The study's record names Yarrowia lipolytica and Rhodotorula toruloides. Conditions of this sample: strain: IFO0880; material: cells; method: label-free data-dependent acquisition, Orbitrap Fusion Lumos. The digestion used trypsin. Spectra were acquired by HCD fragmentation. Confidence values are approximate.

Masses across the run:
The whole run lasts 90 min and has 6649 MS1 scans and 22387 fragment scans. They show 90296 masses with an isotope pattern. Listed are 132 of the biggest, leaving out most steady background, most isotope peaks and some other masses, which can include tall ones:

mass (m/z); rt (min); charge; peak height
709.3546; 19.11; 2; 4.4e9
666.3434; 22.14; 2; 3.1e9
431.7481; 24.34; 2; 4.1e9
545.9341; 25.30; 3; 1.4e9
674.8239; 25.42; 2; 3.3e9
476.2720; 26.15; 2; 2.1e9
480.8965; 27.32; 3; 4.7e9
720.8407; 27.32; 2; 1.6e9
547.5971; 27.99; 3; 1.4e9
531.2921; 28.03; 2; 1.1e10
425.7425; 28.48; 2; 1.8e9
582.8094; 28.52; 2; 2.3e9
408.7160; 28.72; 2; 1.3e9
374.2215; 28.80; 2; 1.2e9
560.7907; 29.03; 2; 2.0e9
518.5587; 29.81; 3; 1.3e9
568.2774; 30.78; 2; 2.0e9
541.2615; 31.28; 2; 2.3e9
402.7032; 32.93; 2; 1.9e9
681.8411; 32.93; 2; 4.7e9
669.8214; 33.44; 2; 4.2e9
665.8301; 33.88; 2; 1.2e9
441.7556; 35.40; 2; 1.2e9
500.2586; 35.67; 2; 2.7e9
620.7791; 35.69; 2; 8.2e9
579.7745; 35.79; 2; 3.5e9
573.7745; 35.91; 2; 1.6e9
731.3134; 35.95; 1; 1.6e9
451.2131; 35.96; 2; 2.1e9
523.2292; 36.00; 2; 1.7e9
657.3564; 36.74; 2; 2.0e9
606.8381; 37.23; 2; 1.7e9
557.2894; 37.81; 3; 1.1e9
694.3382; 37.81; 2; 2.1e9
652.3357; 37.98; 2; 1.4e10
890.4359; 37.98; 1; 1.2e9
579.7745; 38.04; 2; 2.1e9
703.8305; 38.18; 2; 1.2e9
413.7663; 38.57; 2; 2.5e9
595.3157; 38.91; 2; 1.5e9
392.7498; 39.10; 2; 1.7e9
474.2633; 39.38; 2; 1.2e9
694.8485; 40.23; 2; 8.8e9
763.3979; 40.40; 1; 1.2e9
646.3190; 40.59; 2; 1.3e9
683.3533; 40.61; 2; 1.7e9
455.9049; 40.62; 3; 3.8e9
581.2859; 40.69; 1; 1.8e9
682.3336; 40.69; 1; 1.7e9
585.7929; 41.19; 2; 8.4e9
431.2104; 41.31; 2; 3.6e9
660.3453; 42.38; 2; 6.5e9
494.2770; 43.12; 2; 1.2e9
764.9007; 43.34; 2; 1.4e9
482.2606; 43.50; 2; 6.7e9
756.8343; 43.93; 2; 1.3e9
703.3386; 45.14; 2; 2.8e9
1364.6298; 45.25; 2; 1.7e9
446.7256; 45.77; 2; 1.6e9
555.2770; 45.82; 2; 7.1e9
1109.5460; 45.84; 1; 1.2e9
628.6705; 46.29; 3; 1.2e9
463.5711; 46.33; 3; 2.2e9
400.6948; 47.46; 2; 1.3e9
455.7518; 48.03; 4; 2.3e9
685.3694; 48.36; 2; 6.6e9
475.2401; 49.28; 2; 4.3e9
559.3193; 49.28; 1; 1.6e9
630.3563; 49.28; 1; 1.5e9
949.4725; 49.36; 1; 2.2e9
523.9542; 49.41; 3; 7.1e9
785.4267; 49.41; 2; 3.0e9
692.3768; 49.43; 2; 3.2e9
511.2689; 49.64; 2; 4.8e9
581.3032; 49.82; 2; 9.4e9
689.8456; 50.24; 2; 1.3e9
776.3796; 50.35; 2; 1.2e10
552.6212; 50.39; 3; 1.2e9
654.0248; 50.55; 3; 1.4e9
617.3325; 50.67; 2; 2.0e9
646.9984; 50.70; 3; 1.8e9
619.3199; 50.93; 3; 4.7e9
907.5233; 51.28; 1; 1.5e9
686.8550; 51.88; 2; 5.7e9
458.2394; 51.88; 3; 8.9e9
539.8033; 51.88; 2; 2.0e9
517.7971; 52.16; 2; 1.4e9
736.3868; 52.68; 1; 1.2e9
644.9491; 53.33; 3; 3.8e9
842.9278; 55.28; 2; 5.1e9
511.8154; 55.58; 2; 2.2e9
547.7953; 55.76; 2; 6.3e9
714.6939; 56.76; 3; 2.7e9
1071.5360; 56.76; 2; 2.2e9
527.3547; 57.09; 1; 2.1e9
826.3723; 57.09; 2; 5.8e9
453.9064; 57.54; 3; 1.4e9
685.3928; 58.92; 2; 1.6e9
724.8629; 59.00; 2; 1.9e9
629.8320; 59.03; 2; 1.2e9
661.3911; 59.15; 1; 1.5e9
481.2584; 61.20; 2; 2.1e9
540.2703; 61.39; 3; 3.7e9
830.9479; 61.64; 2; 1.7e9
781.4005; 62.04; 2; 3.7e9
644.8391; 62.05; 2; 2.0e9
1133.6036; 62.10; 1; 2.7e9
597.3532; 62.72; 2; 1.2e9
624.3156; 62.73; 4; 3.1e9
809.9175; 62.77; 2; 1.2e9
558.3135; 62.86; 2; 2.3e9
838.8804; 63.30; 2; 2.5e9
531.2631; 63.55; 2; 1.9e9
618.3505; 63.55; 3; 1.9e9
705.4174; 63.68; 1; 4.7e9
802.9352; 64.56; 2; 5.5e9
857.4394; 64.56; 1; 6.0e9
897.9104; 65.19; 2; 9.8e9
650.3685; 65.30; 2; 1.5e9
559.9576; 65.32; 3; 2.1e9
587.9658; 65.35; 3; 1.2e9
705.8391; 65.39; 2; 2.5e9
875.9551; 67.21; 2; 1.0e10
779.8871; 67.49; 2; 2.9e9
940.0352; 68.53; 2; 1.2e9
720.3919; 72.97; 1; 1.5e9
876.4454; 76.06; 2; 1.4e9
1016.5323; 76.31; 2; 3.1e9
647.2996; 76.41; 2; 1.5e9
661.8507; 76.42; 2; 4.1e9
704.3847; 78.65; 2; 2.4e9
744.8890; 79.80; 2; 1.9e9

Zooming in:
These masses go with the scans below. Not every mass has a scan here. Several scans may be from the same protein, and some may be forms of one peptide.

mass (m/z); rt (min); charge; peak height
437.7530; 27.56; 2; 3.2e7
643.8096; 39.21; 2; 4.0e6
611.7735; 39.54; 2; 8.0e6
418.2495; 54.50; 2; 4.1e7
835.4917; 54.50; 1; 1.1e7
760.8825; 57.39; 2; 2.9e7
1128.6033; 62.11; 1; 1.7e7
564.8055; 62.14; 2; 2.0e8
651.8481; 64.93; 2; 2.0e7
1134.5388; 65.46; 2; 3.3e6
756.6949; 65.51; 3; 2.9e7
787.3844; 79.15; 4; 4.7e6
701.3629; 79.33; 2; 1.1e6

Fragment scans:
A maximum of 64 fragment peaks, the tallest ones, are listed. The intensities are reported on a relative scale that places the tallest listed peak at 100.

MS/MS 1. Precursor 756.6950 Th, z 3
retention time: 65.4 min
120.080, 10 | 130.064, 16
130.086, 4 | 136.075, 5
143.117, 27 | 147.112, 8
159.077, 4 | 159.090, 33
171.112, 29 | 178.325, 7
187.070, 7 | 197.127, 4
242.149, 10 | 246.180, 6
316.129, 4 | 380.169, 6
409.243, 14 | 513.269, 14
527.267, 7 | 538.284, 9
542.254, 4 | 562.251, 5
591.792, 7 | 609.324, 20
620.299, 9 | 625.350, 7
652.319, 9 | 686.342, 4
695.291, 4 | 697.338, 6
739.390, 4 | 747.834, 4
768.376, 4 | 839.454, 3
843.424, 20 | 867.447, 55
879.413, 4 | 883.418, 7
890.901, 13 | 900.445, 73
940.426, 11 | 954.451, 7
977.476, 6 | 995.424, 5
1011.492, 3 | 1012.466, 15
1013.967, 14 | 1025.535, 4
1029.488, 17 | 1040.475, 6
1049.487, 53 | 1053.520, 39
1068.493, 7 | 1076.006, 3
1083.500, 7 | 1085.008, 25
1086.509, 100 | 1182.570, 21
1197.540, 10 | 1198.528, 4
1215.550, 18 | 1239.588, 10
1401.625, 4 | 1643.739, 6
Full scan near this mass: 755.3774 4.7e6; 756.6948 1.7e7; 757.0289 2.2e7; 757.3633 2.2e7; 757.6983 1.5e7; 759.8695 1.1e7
Suggested sequence: VAAFVHGGQWEGEGSFAEYVK
Conf.: confident, 99%
Interpreted peaks: 120.080 imm F, 130.086 y1-NH3+, 136.075 imm Y, 143.117 a2+, 147.112 y1+, 159.077 int. EG-CO, 159.090 imm W, 171.112 b2+, 187.070 int. EG, 242.149 b3+, 246.180 y2+, 316.129 int. WE, 380.169 int. HGGQ, 409.243 y3+, 527.267 b10++, 538.284 y4+, 591.792 b11++, 609.324 y5+, 620.299 b12++, 625.350 b6+, 739.390 b8+, 747.834 b15-H2O++, 839.454 a9+, 843.424 y7+, 867.447 b9+, 883.418 y8-NH3+, 890.901 y16++, 900.445 y8+, 940.426 y17++, 1012.466 y9-NH3+, 1013.967 y18++, 1025.535 a10+, 1029.488 y9+, 1040.475 y19-H2O++, 1049.487 y19++, 1053.520 b10+, 1068.493 y10-H2O+, 1076.006 y20-H2O++, 1085.008 y20++, 1086.509 y10+, 1182.570 b11+, 1197.540 y11-H2O+, 1198.528 y11-NH3+, 1215.550 y11+, 1239.588 b12+, 1401.625 y12+, 1643.739 y15+

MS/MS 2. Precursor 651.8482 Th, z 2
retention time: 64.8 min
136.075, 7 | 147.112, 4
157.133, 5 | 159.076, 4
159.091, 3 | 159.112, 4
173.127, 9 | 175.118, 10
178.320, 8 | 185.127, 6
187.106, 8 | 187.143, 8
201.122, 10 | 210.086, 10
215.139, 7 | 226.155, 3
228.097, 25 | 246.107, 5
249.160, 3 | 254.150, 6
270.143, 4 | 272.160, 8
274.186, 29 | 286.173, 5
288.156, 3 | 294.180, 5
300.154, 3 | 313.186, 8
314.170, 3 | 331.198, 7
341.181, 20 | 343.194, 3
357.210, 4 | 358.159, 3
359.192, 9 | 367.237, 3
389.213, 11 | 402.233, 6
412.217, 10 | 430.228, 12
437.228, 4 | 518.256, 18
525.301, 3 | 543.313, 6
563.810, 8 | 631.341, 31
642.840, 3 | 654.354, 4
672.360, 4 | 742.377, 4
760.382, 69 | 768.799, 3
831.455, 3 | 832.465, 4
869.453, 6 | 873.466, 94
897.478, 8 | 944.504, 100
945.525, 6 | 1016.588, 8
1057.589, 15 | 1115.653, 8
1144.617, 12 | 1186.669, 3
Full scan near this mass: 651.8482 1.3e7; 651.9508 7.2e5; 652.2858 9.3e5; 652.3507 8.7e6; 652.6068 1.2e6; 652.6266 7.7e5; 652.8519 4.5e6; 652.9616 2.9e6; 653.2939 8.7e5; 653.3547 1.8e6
Suggested sequence: ASSLALELEDVR
Conf.: confident, 99%
Interpreted peaks: 157.133 int. LA-CO, 159.076 b2+, 173.127 int. SL-CO, 175.118 y1+, 185.127 int. LA, 201.122 int. SL, 228.097 b3-H2O+, 246.107 b3+, 254.150 int. SLA-H2O, 270.143 int. SSL-H2O, 272.160 int. SLA, 274.186 y2+, 288.156 int. SSL, 314.170 int. ALE, 331.198 a4+, 341.181 b4-H2O+, 358.159 int. LED, 359.192 b4+, 389.213 y3+, 402.233 a5+, 412.217 b5-H2O+, 430.228 b5+, 518.256 y4+, 525.301 b6-H2O+, 543.313 b6+, 563.810 y10-H2O++, 631.341 y5+, 642.840 prec-H2O++, 672.360 b7+, 742.377 y6-H2O+, 760.382 y6+, 873.466 y7+, 944.504 y8+, 1057.589 y9+, 1144.617 y10+

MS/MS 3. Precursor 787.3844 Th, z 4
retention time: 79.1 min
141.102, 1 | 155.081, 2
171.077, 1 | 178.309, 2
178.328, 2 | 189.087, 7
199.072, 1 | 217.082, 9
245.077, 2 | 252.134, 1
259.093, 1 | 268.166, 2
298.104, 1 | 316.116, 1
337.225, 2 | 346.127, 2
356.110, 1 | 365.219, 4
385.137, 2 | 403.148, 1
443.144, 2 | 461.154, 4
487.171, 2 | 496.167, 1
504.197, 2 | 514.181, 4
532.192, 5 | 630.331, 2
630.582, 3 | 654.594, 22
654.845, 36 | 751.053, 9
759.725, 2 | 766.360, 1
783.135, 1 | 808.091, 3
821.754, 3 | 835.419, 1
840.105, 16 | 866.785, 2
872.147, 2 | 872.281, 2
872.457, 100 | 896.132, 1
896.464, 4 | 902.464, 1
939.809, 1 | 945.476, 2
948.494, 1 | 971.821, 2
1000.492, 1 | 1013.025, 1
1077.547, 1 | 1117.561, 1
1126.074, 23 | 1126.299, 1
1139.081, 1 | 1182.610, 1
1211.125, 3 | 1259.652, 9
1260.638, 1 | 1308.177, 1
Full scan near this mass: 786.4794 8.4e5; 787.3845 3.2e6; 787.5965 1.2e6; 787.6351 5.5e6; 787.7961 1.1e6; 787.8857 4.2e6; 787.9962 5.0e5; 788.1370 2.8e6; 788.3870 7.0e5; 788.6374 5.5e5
Suggested sequence: SEEDAPPGLPEELLRPLSPSHEQNYWR
Conf.: confident, 99%
Interpreted peaks: 155.081 int. PG, 189.087 a2+, 199.072 b2-H2O+, 217.082 b2+, 245.077 int. ED, 252.134 int. PPG, 259.093 int. EE, 268.166 int. PGL, 298.104 int. EDA-H2O, 316.116 int. EDA, 346.127 b3+, 365.219 int. PPGL, 443.144 b4-H2O+, 461.154 b4+, 504.197 a5+, 514.181 b5-H2O+, 532.192 b5+, 751.053 y18+++, 783.135 prec-NH3++++, 835.419 y13++, 840.105 y21+++, 872.457 y22+++, 896.132 y23+++, 948.494 y15++, 1013.025 y16++, 1077.547 y17++, 1117.561 b21-H2O++, 1126.074 y18++, 1182.610 y19++, 1211.125 y20++, 1259.652 y21++, 1308.177 y22++

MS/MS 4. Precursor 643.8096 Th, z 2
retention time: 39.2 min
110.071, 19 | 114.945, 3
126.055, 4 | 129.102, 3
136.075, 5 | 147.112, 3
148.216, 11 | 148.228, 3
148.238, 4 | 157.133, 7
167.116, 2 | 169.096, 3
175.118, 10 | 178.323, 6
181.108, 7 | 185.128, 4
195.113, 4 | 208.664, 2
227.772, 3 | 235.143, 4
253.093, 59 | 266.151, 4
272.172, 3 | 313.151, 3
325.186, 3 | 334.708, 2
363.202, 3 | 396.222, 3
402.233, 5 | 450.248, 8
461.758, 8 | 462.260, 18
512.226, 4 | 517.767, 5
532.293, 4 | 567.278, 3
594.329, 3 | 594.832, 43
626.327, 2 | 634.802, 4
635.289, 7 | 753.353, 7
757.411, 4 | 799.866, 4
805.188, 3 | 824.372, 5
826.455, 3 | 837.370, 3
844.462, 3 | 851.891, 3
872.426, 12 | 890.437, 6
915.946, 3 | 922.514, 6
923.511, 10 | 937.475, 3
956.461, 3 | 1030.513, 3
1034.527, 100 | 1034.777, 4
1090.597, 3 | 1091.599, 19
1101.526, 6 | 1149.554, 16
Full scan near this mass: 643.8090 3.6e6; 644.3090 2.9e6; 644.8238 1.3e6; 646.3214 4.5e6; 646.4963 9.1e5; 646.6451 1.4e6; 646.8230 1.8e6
Suggested sequence: HDPLASTDFGAR
Conf.: confident, 99%
Interpreted peaks: 110.071 imm H, 157.133 int. LA-CO, 175.118 y1+, 185.128 int. LA, 253.093 b2+, 450.248 y4+, 512.226 b10-H2O++, 517.767 y10++, 634.802 prec-H2O++, 753.353 y7+, 837.370 b8+, 937.475 y9+, 1034.527 y10+, 1149.554 y11+

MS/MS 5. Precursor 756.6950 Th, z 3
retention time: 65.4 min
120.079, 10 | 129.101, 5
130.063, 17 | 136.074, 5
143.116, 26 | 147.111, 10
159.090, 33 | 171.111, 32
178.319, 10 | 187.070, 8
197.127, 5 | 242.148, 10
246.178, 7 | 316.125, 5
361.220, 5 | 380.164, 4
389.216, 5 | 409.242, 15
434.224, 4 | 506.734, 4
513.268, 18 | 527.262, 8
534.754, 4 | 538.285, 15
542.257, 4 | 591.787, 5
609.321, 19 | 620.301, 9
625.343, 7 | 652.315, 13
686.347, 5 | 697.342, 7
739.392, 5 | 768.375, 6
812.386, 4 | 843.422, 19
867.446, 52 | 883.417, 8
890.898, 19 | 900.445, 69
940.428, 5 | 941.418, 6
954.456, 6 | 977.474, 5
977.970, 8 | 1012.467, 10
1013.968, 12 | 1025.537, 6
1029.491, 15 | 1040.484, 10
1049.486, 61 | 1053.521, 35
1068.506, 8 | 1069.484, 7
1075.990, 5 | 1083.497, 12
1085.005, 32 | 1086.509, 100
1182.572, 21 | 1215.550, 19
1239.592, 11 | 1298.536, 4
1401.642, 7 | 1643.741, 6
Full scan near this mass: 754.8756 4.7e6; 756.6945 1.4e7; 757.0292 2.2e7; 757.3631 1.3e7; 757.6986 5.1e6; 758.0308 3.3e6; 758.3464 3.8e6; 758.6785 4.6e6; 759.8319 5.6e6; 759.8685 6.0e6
Same precursor as scan 1 and at about the same time. Recurring here: scan 1's y11+, y12+, y15+, y16++, y17++, y18++, y19++ and y20++.
Suggested sequence: VAAFVHGGQWEGEGSFAEYVK
Conf.: confident, 99%
Interpreted peaks: 120.079 imm F, 129.101 y1-H2O+, 136.074 imm Y, 143.116 a2+, 147.111 y1+, 159.090 imm W, 171.111 b2+, 187.070 int. EG, 242.148 b3+, 246.178 y2+, 361.220 a4+, 380.164 int. HGGQ, 389.216 b4+, 409.242 y3+, 434.224 b9++, 506.734 y9-NH3++, 527.262 b10++, 534.754 y10-H2O++, 538.285 y4+, 591.787 b11++, 609.321 y5+, 620.301 b12++, 625.343 b6+, 739.392 b8+, 843.422 y7+, 867.446 b9+, 883.417 y8-NH3+, 890.898 y16++, 900.445 y8+, 940.428 y17++, 1012.467 y9-NH3+, 1013.968 y18++, 1029.491 y9+, 1040.484 y19-H2O++, 1049.486 y19++, 1053.521 b10+, 1068.506 y10-H2O+, 1069.484 y10-NH3+, 1075.990 y20-H2O++, 1085.005 y20++, 1086.509 y10+, 1182.572 b11+, 1215.550 y11+, 1239.592 b12+, 1401.642 y12+, 1643.741 y15+

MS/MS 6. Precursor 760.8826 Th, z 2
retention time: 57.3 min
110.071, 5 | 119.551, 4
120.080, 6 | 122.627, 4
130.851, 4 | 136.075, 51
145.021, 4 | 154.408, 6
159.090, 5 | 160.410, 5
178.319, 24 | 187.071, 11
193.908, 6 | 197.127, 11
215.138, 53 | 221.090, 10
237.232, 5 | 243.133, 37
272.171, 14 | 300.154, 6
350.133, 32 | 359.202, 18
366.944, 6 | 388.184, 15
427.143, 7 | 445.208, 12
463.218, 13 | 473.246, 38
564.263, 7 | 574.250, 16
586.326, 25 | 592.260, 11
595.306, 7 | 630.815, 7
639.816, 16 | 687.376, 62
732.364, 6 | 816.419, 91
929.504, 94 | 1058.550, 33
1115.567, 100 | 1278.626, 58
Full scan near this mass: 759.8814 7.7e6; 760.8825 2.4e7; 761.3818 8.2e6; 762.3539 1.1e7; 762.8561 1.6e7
Suggested sequence: ELYGELETINSPR
Conf.: confident, 99%
Interpreted peaks: 136.075 imm Y, 187.071 int. GE, 215.138 a2+, 221.090 int. YG, 243.133 b2+, 272.171 y2+, 300.154 int. GEL, 350.133 int. YGE, 359.202 y3+, 388.184 b3-H2O+, 445.208 b4-H2O+, 463.218 b4+, 473.246 y4+, 564.263 a5+, 574.250 b5-H2O+, 586.326 y5+, 592.260 b5+, 630.815 y11-H2O++, 639.816 y11++, 687.376 y6+, 816.419 y7+, 929.504 y8+, 1058.550 y9+, 1115.567 y10+, 1278.626 y11+

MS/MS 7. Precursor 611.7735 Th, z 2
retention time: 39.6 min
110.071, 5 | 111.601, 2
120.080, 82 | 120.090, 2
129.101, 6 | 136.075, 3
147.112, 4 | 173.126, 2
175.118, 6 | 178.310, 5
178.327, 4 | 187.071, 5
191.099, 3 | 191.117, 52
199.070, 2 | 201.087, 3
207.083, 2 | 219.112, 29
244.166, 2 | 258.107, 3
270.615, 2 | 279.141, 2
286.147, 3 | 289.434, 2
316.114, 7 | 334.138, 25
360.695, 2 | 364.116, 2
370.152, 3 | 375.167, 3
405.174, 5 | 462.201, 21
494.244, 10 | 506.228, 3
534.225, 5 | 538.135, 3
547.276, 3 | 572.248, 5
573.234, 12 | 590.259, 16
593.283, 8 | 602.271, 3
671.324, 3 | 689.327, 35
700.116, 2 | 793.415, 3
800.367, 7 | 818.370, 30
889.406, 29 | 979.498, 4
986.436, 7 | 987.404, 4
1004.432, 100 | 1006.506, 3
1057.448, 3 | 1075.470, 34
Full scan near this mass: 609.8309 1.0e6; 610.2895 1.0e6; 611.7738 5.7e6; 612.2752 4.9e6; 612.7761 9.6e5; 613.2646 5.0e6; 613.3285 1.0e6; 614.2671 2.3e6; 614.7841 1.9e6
Suggested sequence: unidentified

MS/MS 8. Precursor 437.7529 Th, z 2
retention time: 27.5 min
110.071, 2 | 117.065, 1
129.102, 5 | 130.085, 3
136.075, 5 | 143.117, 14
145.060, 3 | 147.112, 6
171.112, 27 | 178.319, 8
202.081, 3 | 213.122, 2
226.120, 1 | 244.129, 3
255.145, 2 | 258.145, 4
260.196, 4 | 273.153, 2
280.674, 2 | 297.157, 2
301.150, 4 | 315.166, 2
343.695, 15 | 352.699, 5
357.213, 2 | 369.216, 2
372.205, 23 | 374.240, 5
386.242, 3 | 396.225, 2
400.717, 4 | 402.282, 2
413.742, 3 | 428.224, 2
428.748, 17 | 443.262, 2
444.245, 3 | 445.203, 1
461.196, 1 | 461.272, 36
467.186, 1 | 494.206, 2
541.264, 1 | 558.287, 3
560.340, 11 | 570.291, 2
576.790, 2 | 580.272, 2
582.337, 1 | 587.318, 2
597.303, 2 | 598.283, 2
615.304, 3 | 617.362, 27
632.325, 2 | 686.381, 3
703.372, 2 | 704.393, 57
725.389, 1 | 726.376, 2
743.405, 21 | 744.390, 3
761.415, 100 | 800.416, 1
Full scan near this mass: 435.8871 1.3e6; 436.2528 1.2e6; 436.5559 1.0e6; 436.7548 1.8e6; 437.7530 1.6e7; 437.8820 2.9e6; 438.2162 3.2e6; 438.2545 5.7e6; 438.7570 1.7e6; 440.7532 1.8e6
Suggested sequence: LGSGVSNLK
Conf.: confident, 99%
Interpreted peaks: 117.065 int. GS-CO, 129.102 y1-H2O+, 130.085 y1-NH3+, 143.117 a2+, 145.060 int. GS, 147.112 y1+, 171.112 b2+, 202.081 int. SN, 226.120 int. SGV-H2O, 244.129 int. SGV, 258.145 b3+, 260.196 y2+, 280.674 y5++, 297.157 b4-H2O+, 301.150 int. VSN, 315.166 b4+, 343.695 y7-H2O++, 352.699 y7++, 357.213 y3-NH3+, 372.205 y8-H2O++, 374.240 y3+, 396.225 b5-H2O+, 428.748 prec-H2O++, 443.262 y4-H2O+, 444.245 y4-NH3+, 461.272 y4+, 560.340 y5+, 587.318 a7+, 597.303 b7-H2O+, 598.283 b7-NH3+, 615.304 b7+, 617.362 y6+, 686.381 y7-H2O+, 704.393 y7+, 743.405 y8-H2O+, 744.390 y8-NH3+, 761.415 y8+

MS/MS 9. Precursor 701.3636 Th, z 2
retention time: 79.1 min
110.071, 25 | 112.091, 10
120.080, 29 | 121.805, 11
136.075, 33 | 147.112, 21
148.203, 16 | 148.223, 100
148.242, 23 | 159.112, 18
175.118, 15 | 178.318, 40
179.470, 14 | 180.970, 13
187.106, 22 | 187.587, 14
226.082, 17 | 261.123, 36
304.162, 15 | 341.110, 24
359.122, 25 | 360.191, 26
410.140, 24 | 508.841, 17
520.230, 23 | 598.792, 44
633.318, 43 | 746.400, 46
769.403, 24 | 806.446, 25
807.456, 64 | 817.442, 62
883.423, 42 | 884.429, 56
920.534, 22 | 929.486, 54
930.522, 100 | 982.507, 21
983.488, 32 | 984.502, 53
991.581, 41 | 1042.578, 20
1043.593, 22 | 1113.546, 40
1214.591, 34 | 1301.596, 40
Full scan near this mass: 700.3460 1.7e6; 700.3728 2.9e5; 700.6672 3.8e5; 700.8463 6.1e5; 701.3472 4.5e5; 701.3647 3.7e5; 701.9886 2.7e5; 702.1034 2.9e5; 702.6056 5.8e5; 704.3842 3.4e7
Suggested sequence: ENDILALLESER
Conf.: confident, 99%
Interpreted peaks: 175.118 y1+, 226.082 b2-H2O+, 304.162 y2+, 341.110 b3-H2O+, 359.122 b3+, 520.230 y4+, 633.318 y5+, 746.400 y6+, 769.403 b7+, 817.442 y7+, 930.522 y8+, 1043.593 y9+

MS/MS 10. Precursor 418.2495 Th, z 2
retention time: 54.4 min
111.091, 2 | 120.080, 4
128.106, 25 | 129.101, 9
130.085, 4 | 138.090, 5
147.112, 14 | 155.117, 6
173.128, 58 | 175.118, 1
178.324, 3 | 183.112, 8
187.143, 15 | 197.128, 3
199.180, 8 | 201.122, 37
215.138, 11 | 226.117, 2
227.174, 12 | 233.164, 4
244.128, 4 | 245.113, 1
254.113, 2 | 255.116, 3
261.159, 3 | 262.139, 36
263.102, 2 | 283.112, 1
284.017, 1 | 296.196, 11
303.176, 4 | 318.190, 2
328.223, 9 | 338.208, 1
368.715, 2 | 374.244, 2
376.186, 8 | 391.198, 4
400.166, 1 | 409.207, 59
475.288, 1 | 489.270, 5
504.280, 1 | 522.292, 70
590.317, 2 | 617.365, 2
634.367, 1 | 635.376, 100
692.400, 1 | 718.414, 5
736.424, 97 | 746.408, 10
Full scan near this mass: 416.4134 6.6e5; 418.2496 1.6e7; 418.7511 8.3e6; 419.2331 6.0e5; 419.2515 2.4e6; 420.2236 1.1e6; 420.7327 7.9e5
Suggested sequence: VTILFDK
Conf.: confident, 99%
Interpreted peaks: 120.080 imm F, 129.101 y1-H2O+, 130.085 y1-NH3+, 147.112 y1+, 173.128 a2+, 183.112 b2-H2O+, 187.143 int. TI-CO, 197.128 int. TI-H2O, 199.180 int. IL-CO, 201.122 b2+, 215.138 int. TI, 227.174 int. IL, 233.164 int. LF-CO, 244.128 y2-H2O+, 245.113 y2-NH3+, 261.159 int. LF, 262.139 y2+, 263.102 int. FD, 296.196 b3-H2O+, 318.190 y5++, 328.223 int. TIL, 368.715 y6++, 374.244 int. ILF, 376.186 int. LFD, 391.198 y3-H2O+, 409.207 y3+, 475.288 int. TILF, 489.270 int. ILFD, 504.280 y4-H2O+, 522.292 y4+, 617.365 y5-H2O+, 635.376 y5+, 718.414 y6-H2O+, 736.424 y6+

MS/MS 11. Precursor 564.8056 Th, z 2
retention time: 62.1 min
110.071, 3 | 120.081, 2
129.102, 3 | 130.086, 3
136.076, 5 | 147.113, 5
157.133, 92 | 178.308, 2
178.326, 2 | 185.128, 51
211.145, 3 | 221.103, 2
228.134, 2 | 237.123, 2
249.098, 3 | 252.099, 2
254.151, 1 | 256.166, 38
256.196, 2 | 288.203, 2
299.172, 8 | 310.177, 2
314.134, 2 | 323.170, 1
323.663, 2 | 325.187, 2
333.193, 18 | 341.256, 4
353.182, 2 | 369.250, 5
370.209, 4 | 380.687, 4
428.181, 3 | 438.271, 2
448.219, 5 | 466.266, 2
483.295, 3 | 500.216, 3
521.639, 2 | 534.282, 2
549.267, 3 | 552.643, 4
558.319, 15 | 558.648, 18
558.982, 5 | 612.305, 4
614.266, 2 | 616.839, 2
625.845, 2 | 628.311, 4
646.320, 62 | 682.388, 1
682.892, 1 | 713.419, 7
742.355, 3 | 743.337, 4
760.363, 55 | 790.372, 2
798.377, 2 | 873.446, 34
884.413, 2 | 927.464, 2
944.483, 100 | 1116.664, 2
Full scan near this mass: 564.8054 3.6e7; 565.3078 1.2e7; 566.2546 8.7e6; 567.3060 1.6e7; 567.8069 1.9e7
Suggested sequence: AIALNPTDWK
Conf.: confident, 99%
Interpreted peaks: 129.102 y1-H2O+, 130.086 y1-NH3+, 147.113 y1+, 157.133 a2+, 185.128 b2+, 228.134 int. LN, 256.166 b3+, 299.172 int. ALN, 314.134 int. PTD, 323.663 y5++, 325.187 int. LNP, 333.193 y2+, 341.256 a4+, 369.250 b4+, 380.687 y6++, 428.181 int. NPTD, 448.219 y3+, 466.266 b5-NH3+, 483.295 b5+, 500.216 int. PTDW, 549.267 y4+, 628.311 y5-H2O+, 646.320 y5+, 742.355 y6-H2O+, 743.337 y6-NH3+, 760.363 y6+, 873.446 y7+, 927.464 y8-NH3+, 944.483 y8+

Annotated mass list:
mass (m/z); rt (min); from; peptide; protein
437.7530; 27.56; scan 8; LGSGVSNLK; GroES (Chaperonin 10)-like protein (A0A2T0AG97)
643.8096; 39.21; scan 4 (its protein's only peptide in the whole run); HDPLASTDFGAR; C2 domain protein (A0A2S9ZXN4) (rests on one peptide)
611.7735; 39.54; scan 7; no label; -
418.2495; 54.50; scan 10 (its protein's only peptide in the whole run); VTILFDK; Polyadenylate-binding protein 2 (A0A511KHY1) (rests on one peptide)
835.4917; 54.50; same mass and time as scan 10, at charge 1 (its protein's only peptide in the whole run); VTILFDK; Polyadenylate-binding protein 2 (A0A511KHY1) (rests on one peptide)
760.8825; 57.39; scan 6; ELYGELETINSPR; BY PROTMAP: gi|472584707|gb|EMS22293.1| Zn(2)-C7 fungal-type transcription factor [Rhodosporidium toruloides NP11] (A0A0K3CEU7)
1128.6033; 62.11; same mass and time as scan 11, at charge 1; AIALNPTDWK; GroES (Chaperonin 10)-like protein (A0A2T0AG97)
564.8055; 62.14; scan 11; AIALNPTDWK; GroES (Chaperonin 10)-like protein (A0A2T0AG97)
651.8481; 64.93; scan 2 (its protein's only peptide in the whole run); ASSLALELEDVR; BY PROTMAP: gi|472581761|gb|EMS19476.1| anucleate primary sterigmata protein b [Rhodosporidium toruloides NP11] gi|647402497|emb|CDR48730.1| RHTO0S20e00122g1_1 [Rhodosporidium toruloides] (A0A0K3CQX1) (rests on one peptide)
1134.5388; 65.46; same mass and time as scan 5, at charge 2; VAAFVHGGQWEGEGSFAEYVK; GroES (Chaperonin 10)-like protein (A0A2T0AG97)
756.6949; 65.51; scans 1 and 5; VAAFVHGGQWEGEGSFAEYVK; GroES (Chaperonin 10)-like protein (A0A2T0AG97)
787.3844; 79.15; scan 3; SEEDAPPGLPEELLRPLSPSHEQNYWR; BY PROTMAP: gi|472584707|gb|EMS22293.1| Zn(2)-C7 fungal-type transcription factor [Rhodosporidium toruloides NP11] (A0A0K3CEU7)
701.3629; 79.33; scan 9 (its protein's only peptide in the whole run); ENDILALLESER; RHTO0S08e05512g1_1 (A0A061B1H8) (rests on one peptide)

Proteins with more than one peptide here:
- Scans 1, 5, 8 and 11: 3 peptides of GroES (Chaperonin 10)-like protein (AAT19DRAFT_12433, A0A2T0AG97). These scans cover residues 34-43, 66-74 and 79-99 of its 346 residues.
- Scans 3 and 6: 2 peptides of BY PROTMAP: gi|472584707|gb|EMS22293.1| Zn(2)-C7 fungal-type transcription factor [Rhodosporidium toruloides NP11] (FGENESH: predicted gene_5.451, A0A0K3CEU7). These scans cover residues 102-114 and 356-382 of its 732 residues.